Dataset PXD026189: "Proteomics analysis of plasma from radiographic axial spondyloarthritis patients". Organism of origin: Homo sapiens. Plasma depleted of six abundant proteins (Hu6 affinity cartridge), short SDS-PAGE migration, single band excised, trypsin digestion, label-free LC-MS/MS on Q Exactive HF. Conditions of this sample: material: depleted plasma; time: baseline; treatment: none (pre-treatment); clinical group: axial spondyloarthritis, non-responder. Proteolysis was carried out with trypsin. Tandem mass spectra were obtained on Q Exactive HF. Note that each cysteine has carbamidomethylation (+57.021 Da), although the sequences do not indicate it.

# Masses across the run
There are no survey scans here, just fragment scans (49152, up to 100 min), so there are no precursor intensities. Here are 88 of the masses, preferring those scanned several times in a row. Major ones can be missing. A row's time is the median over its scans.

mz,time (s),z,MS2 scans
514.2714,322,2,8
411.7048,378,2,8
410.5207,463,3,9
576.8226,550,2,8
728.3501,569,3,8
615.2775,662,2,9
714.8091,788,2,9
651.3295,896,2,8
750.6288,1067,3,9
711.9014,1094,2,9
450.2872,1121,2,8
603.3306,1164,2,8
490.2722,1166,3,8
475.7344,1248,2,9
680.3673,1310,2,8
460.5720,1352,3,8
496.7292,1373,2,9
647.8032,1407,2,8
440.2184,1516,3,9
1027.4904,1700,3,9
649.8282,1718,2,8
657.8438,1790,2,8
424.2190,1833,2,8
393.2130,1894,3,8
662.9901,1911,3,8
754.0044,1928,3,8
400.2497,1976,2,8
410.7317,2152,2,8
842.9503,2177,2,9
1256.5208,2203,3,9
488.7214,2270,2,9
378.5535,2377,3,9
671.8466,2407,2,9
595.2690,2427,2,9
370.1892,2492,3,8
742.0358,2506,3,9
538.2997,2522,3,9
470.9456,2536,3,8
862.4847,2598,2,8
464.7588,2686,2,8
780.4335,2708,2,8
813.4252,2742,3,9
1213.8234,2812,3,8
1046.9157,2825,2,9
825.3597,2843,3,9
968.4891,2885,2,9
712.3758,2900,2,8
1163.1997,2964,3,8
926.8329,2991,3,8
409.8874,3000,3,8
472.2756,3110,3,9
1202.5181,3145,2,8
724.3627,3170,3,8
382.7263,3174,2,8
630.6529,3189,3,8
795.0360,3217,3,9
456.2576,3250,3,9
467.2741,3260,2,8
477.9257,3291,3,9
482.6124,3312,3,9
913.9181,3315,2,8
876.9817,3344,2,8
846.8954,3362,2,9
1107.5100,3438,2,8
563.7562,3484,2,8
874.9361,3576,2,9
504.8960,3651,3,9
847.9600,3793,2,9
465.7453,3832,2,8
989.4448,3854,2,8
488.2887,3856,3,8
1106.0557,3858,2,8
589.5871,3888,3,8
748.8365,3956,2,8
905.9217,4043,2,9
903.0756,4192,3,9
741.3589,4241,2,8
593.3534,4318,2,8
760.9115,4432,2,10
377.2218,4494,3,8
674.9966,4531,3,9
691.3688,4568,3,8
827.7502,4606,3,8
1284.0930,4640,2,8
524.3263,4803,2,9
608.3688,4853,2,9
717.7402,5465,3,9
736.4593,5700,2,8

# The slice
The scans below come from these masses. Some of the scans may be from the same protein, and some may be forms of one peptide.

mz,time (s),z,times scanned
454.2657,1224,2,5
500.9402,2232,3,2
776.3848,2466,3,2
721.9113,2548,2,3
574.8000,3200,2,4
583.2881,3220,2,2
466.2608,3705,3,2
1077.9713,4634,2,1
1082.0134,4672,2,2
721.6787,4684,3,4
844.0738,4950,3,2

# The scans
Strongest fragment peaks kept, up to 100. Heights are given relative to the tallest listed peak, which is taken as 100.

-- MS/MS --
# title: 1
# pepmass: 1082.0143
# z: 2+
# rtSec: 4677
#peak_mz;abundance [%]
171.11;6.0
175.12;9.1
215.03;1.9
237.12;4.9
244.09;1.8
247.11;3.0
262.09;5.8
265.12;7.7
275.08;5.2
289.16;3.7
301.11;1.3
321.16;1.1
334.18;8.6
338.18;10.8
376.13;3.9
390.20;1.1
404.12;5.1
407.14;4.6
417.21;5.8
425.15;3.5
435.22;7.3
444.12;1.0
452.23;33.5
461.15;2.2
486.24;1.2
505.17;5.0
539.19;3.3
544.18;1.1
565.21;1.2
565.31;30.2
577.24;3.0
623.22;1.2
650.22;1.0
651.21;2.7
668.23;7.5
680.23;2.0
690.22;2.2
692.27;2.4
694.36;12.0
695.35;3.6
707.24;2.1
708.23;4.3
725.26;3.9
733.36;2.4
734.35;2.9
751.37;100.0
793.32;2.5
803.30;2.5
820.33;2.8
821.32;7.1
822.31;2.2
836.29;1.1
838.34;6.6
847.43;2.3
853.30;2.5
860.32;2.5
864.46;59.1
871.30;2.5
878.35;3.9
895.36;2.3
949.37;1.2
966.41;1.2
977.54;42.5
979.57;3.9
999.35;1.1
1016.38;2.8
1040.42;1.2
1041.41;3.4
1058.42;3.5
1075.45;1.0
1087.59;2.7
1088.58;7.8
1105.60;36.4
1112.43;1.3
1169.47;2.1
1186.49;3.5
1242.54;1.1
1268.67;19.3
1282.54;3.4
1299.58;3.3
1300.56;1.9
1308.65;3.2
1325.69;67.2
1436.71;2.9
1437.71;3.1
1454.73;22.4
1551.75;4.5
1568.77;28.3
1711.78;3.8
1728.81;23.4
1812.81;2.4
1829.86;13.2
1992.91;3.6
Interpretation: AVYTCNEGYQLLGEINYR
Estimated probability: 0.99
From: Complement factor H (CFH, P08603)
Annotation: 751.37: y6, 1325.69: y11, 864.46: y7, 977.54: y8, 1105.60: y9, 452.23: y3, 565.31: y4, 1568.77: y13, 1728.81: y14, 1454.73: y12, 1268.67: y10, 1829.86: y15, 694.36: y5, 338.18: y2, 175.12: y1, 334.18: b3, 1088.58: y9-NH3, 265.12: YT internal, 435.22: b4, 821.32: b7-NH3, 838.34: b7, 171.11: b2, 262.09: TC internal, 417.21: b4-H2O, 275.08: CN internal, 404.12: CNE internal, 505.17: TCNE internal, 237.12: YT-CO internal, 407.14: YTC-H2O internal, 1551.75: y13-NH3, 376.13: TCN internal, 1992.91: y16, 425.15: YTC internal, 1186.49: b10, 1058.42: b9, 1282.54: b11-NH3, 1041.41: b9-NH3, 1299.58: b11, 539.19: YTCN internal, 1308.65: y11-NH3, 1437.71: y12-NH3, 577.24: b5-H2O, 247.11: YT-H2O internal, 1436.71: y12-H2O, 734.35: y6-NH3, 820.33: b7-H2O, 1087.59: y9-H2O, 692.27: b6-NH3, 733.36: y6-H2O, 1812.81: y15-NH3, 895.36: b8, 847.43: y7-NH3, 461.15: CNEG internal, 1169.47: b10-NH3, 244.09: NE internal, 301.11: NEG internal, 1040.42: b9-H2O, 321.16: y2-NH3

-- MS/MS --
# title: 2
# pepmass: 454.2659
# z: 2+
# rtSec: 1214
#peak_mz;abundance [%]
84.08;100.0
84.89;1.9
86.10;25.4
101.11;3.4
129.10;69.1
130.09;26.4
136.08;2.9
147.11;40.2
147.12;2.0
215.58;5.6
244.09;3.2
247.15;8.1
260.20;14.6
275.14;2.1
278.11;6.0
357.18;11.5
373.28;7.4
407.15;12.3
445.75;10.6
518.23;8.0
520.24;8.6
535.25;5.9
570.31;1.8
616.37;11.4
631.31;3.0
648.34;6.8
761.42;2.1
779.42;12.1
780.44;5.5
Interpretation: KYNELLK
Estimated probability: 0.85
From: Clusterin (CLU, P10909)
Annotation: 84.08: immonium K-NH3, 129.10: y1-H2O, 147.11: y1, 130.09: y1-NH3, 86.10: immonium L/I, 260.20: y2, 407.15: YNE internal, 779.42: y6, 357.18: NEL internal, 616.37: y5, 445.75: precursor-NH3++, 520.24: YNEL internal, 518.23: b4-NH3, 373.28: y3, 648.34: b5, 278.11: YN internal, 535.25: b4, 101.11: a1, 244.09: NE internal, 631.31: b5-NH3, 136.08: immonium Y, 275.14: b2-NH3, 761.42: b6

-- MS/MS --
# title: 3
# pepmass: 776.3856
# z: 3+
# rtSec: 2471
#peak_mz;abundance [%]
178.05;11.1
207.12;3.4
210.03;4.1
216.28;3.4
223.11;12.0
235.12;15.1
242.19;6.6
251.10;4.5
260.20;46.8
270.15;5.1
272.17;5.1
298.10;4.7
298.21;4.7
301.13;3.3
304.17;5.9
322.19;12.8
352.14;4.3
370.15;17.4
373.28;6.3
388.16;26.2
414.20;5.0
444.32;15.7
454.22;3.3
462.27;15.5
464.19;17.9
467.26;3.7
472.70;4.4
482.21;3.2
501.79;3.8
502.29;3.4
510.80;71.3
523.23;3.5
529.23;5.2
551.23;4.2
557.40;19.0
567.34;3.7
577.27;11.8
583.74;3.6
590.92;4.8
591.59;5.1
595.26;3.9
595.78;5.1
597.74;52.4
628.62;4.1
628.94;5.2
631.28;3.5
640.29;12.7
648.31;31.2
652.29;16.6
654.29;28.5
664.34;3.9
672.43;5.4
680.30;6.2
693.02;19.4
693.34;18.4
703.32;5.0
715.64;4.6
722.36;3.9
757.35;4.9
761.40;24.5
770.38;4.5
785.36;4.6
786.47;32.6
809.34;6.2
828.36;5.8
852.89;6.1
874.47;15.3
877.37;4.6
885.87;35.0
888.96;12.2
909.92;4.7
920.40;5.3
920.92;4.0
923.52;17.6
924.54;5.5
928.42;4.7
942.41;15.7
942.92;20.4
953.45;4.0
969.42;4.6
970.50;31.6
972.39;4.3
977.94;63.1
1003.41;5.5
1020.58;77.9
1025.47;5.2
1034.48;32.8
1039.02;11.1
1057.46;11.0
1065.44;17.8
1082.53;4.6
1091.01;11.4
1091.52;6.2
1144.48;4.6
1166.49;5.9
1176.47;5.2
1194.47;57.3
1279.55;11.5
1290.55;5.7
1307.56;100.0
Interpretation: YSHYNERDEIPHNDIALLK
Estimated probability: 0.99
From: Factor VII-activating protease (HABP2, Q14520)
Annotation: 1307.56: b10, 1020.58: y9, 510.80: y9++, 977.94: b16++, 1194.47: b9, 597.74: b9++, 260.20: y2, 885.87: b14++, 1034.48: b17++, 786.47: y7, 970.50: y16++, 648.31: PHNDIA internal, 654.29: b10++, 388.16: b3, 942.92: b15++ 13C, 693.02: y17+++, 557.40: y5, 464.19: PHND internal, 1065.44: b8, 923.52: y8, 370.15: b3-H2O, 942.41: b15++, 444.32: y4, 462.27: y8++, 235.12: PH internal, 888.96: y15++, 223.11: a2, 577.27: PHNDI internal, 1091.01: b18++, 1039.02: y17++, 242.19: y2-H2O, 373.28: y3, 1166.49: a9, 828.36: b13++, 1290.55: b10-NH3, 672.43: y6, 1176.47: b9-H2O, 1025.47: b17-H2O++, 414.20: NDIA internal, 298.21: IAL internal, 877.37: b14-NH3++, 969.42: b16-NH3++, 1082.53: y18++, 770.38: precursor-H2O+++, 251.10: b2, 501.79: y9-H2O++, 567.34: y10++, 502.29: y9-NH3++, 207.12: PH-CO internal, 301.13: HY internal

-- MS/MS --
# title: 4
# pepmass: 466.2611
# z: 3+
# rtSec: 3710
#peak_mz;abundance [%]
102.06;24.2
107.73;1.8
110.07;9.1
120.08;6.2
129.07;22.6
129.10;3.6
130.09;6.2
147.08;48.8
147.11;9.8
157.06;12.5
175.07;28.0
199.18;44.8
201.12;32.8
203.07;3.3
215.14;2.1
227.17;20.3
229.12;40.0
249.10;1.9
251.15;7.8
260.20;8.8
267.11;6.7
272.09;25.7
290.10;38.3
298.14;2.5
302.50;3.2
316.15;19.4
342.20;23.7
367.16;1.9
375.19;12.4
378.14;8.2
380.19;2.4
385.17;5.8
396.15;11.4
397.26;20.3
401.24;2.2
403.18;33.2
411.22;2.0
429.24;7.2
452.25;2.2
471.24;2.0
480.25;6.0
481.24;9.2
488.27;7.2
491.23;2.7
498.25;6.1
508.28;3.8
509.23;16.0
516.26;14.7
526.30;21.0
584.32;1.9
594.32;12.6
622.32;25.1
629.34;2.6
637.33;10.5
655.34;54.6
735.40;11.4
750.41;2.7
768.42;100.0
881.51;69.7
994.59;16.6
Interpretation: TKVNWLAHNVSK
Estimated probability: 0.90
From: Phosphatidylinositol 4,5-bisphosphate 3-kinase catalytic subunit delta isoform (PIK3CD, O00329)
Annotation: 768.42: y7, 655.34: y6, 147.11: y1, 110.07: immonium H, 130.09: y1-NH3, 129.10: y1-H2O, 750.41: y7-H2O, 629.34: b5, 584.32: y5

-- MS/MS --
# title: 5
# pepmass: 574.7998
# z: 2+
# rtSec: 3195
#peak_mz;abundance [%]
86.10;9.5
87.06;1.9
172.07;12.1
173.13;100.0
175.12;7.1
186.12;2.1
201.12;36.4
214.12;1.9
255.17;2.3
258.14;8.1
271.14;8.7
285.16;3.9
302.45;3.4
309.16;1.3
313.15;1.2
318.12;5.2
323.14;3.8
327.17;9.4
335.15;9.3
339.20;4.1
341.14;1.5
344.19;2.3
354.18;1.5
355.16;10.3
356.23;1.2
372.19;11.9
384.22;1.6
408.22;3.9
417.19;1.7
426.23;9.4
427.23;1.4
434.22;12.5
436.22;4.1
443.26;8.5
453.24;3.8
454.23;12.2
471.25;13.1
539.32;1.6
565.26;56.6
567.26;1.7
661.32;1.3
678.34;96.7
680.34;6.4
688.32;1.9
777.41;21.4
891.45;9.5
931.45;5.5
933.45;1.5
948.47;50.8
Interpretation: SLGNVIMVCR
Estimated probability: 0.99
From: Complement factor H (CFH, P08603)
Annotation: 173.13: a2, 678.34: y5, 565.26: y4, 948.47: y8, 201.12: b2, 777.41: y6, 471.25: b5, 434.22: y3, 454.23: b5-NH3, 172.07: GN internal, 372.19: b4, 355.16: b4-NH3, 891.45: y7, 86.10: immonium L/I, 335.15: y2, 271.14: GNV internal, 443.26: a5, 258.14: b3, 175.12: y1, 931.45: y8-NH3, 318.12: y2-NH3, 285.16: LGN internal, 453.24: b5-H2O, 344.19: a4, 186.12: NV-CO internal, 87.06: immonium N, 214.12: NV internal, 417.19: y3-NH3, 384.22: LGNV internal, 354.18: b4-H2O, 661.32: y5-NH3

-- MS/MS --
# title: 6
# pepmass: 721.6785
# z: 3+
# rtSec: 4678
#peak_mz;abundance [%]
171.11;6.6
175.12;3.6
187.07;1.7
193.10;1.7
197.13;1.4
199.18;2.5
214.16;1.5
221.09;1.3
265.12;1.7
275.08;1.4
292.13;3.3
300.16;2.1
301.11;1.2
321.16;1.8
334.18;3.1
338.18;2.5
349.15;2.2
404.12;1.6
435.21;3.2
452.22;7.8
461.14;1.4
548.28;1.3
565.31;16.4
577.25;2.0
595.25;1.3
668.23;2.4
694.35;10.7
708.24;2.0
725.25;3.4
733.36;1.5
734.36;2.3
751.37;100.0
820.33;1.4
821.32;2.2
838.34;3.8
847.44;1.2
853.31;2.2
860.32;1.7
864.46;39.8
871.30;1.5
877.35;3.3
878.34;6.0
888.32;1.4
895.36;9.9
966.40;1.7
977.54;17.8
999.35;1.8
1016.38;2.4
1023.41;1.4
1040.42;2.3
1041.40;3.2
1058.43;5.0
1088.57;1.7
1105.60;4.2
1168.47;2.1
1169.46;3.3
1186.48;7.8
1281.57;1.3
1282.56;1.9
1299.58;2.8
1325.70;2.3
Same neutral mass as scan 1, at another charge and at about the same time. Recurring here: scan 1's y3, y4, y5, y6, y7, y8, y9 and y11.
Interpretation: AVYTCNEGYQLLGEINYR
Estimated probability: 0.99
From: Complement factor H (CFH, P08603)
Annotation: 751.37: y6, 864.46: y7, 977.54: y8, 565.31: y4, 694.35: y5, 895.36: b8, 452.22: y3, 1186.48: b10, 171.11: b2, 878.34: b8-NH3, 1058.43: b9, 1105.60: y9, 838.34: b7, 175.12: y1, 877.35: b8-H2O, 292.13: YQ internal, 1169.46: b10-NH3, 1041.40: b9-NH3, 334.18: b3, 1299.58: b11, 338.18: y2, 1040.42: b9-H2O, 1325.70: y11, 821.32: b7-NH3, 349.15: GYQ internal, 1168.47: b10-H2O, 300.16: LGE internal, 321.16: y2-NH3, 265.12: YT internal, 187.07: EG internal, 193.10: GY-CO internal, 1088.57: y9-NH3, 404.12: CNE internal, 733.36: y6-H2O, 820.33: b7-H2O, 275.08: CN internal, 461.14: CNEG internal, 221.09: GY internal, 595.25: b5, 1281.57: b11-H2O, 548.28: y4-NH3, 301.11: NEG internal

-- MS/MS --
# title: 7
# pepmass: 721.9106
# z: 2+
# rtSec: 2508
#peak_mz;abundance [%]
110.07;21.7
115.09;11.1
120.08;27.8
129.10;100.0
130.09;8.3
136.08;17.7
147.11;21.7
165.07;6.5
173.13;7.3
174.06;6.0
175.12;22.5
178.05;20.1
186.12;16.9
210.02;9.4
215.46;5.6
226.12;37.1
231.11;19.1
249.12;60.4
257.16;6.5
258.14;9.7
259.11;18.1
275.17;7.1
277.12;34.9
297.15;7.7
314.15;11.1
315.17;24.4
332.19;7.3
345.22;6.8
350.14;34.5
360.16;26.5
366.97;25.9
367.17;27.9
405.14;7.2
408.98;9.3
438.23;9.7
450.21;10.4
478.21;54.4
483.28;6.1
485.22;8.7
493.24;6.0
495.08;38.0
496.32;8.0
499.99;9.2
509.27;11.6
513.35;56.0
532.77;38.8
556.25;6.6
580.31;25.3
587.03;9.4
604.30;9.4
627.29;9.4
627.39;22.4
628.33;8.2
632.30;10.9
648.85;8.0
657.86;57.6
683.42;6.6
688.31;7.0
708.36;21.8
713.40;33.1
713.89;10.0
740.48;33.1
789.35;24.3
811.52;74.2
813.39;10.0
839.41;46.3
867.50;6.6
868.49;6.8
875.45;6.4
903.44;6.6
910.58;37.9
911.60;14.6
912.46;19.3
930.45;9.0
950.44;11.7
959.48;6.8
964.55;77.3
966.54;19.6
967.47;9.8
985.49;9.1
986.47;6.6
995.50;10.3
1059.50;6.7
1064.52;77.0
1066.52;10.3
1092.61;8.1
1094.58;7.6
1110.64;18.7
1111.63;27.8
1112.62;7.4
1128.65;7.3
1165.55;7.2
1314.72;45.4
Interpretation: KGEW[Dioxidation]VALNPLRK
Estimated probability: 0.90
From: Complement factor H (CFH, P08603)
Annotation: 129.10: y1-H2O, 811.52: y7, 657.86: y11++, 513.35: y4, 1314.72: y11, 910.58: y8, 713.40: precursor-NH3++, 740.48: y6, 1111.63: y9-NH3, 315.17: b3, 627.39: y5, 147.11: y1, 912.46: b8-H2O, 186.12: b2, 632.30: b5, 604.30: a5, 930.45: b8, 130.09: y1-NH3, 648.85: b11++, 496.32: y4-NH3, 297.15: b3-H2O, 1128.65: y9, 405.14: GEW[Dioxidation] internal

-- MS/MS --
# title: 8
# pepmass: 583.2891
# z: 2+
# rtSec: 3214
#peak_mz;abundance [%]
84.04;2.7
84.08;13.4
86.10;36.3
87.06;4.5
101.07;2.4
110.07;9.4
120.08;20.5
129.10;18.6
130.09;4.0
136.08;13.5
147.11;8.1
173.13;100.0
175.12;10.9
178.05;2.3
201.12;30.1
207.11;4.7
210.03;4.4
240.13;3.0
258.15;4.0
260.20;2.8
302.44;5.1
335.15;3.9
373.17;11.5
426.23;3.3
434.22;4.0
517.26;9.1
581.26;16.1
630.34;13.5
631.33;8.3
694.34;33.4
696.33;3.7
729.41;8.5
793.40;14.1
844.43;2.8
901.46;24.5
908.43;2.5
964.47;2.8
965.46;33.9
Relative to scan 5, the neutral mass is about 16.98 Da heavier. Recurring here: that scan's b2, b3, y1, y2 and y3. Moved by the same mass: scan 5's y7 to 908.43, y8 to 965.46.
Interpretation: SLGN[Deamidated]VIM[Oxidation]VCR
Estimated probability: 0.99
From: Complement factor H (CFH, P08603)
Annotation: 173.13: a2, 86.10: immonium L/I, 965.46: y8, 694.34: y5, 201.12: b2, 901.46: y8-CH4SO, 581.26: y4, 793.40: y6, 630.34: y5-CH4SO, 373.17: b4, 175.12: y1, 517.26: y4-CH4SO, 729.41: y6-CH4SO, 434.22: y3, 258.15: b3, 335.15: y2, 240.13: b3-H2O, 844.43: y7-CH4SO, 908.43: y7

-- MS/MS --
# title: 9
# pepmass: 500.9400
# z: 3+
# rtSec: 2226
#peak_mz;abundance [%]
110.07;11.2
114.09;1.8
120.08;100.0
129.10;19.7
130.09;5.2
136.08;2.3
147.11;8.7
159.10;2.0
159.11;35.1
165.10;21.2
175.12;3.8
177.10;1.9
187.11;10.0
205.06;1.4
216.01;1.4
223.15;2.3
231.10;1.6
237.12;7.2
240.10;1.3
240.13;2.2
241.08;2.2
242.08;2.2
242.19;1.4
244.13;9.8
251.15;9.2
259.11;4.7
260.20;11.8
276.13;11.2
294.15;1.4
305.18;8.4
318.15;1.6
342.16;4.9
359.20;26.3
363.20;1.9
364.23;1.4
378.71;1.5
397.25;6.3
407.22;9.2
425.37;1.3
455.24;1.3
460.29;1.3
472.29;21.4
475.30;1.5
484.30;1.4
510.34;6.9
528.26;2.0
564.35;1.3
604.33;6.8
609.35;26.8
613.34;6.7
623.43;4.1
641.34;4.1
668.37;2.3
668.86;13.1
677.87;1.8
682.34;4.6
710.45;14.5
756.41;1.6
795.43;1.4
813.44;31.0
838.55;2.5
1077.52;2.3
Interpretation: FQEEEKSLLHLK
Estimated probability: 0.99
From: Serum paraoxonase/arylesterase 1 (PON1, P27169)
Annotation: 120.08: immonium F, 129.10: y1-H2O, 710.45: y6, 260.20: y2, 110.07: immonium H, 276.13: b2, 251.15: LH internal, 147.11: y1, 510.34: y4, 604.33: y10-H2O++, 613.34: y10++, 397.25: y3, 130.09: y1-NH3, 259.11: b2-NH3, 623.43: y5, 838.55: y7, 668.37: y11-H2O++, 223.15: LH-CO internal, 475.30: y8-H2O++, 242.19: y2-H2O, 364.23: LLH internal, 484.30: y8++

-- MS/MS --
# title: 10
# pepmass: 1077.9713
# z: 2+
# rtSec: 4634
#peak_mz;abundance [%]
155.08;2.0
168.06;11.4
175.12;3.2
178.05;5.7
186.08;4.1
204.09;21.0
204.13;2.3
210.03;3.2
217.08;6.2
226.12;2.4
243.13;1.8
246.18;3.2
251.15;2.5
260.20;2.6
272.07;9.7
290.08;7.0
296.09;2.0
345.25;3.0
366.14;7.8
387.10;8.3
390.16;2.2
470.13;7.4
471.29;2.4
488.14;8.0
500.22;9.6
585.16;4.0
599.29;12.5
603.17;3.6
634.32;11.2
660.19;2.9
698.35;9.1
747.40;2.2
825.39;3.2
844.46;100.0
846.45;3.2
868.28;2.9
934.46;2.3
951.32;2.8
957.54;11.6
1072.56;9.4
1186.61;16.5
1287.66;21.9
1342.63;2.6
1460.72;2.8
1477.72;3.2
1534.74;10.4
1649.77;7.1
Interpretation: ECDTDGW[Trp->Kynurenin]TNDIPICEVVK
Estimated probability: 0.90
From: Complement factor H (CFH, P08603)
Annotation: 844.46: y7, 1287.66: y11, 1186.61: y10, 957.54: y8, 634.32: y5, 1534.74: y13, 272.07: b2-H2O, 500.22: PICE internal, 1072.56: y9, 698.35: PICEVV internal, 387.10: b3-H2O, 488.14: b4-H2O, 1649.77: y14, 290.08: b2, 217.08: DT internal, 603.17: b5-H2O, 825.39: y14++, 246.18: y2, 1477.72: y12, 345.25: y3, 868.28: b7, 660.19: b6-H2O, 1460.72: y12-NH3, 951.32: b8-H2O, 747.40: y6

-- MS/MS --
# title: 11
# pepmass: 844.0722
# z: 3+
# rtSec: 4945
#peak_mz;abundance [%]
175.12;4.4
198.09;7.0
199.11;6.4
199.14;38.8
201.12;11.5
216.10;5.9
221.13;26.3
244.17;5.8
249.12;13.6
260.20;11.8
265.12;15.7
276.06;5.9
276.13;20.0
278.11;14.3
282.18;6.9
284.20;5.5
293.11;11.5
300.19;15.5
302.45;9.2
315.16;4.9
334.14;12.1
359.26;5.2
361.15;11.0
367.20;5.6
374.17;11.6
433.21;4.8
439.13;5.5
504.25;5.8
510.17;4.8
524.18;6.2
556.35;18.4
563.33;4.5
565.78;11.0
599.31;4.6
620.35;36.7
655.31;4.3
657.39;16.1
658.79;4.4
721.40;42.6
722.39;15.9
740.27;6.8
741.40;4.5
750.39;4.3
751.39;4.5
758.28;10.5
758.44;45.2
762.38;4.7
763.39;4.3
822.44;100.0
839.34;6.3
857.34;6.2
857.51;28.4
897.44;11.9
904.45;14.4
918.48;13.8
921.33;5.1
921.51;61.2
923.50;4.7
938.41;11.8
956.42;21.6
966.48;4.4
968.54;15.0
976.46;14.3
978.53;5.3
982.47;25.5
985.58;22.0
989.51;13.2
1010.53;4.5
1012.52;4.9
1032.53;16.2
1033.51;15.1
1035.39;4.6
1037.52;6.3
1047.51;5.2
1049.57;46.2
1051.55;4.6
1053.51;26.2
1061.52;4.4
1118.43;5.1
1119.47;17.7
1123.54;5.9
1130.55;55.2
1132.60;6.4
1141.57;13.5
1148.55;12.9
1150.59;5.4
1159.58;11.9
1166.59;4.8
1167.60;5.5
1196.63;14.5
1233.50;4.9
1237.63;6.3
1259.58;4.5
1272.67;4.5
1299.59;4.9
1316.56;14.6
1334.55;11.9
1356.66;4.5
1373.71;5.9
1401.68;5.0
Interpretation: VVTFCDYAYNTFQVTTGGM[Oxidation]VLK
Estimated probability: 0.99
From: Complement C1q subcomponent subunit B (C1QB, P02746)
Annotation: 822.44: y8, 921.51: y9, 1049.57: y10, 758.44: y8-CH4SO, 721.40: y7, 199.14: b2, 620.35: y6, 857.51: y9-CH4SO, 956.42: b8, 556.35: y6-CH4SO, 1119.47: b9, 1032.53: y10-NH3, 300.19: b3, 1316.56: b11-H2O, 1196.63: y11, 1334.55: b11, 260.20: y2, 938.41: b8-H2O, 198.09: TGG-H2O internal, 282.18: b3-H2O, 524.18: TFCD internal, 216.10: TGG internal, 439.13: CDY internal, 359.26: y3, 1233.50: b10, 510.17: CDYA internal, 563.33: y5

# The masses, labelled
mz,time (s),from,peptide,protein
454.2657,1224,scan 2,KYNELLK,CLU
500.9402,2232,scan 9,FQEEEKSLLHLK,PON1
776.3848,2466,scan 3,YSHYNERDEIPHNDIALLK,HABP2
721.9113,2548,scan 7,KGEW[Dioxidation]VALNPLRK,CFH
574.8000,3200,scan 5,SLGNVIMVCR,CFH
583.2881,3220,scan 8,SLGN[Deamidated]VIM[Oxidation]VCR,CFH
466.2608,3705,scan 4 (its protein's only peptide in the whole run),TKVNWLAHNVSK,PIK3CD (rests on one peptide)
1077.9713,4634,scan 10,ECDTDGW[Trp->Kynurenin]TNDIPICEVVK,CFH
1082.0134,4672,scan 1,AVYTCNEGYQLLGEINYR,CFH
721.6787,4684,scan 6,AVYTCNEGYQLLGEINYR,CFH
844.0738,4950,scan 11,VVTFCDYAYNTFQVTTGGM[Oxidation]VLK,C1QB

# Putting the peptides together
- Scans 1, 5, 6, 7, 8 and 10: 4 peptides of Complement factor H (CFH, P08603). These scans cover residues 58-79 and 110-145 of its 1231 residues.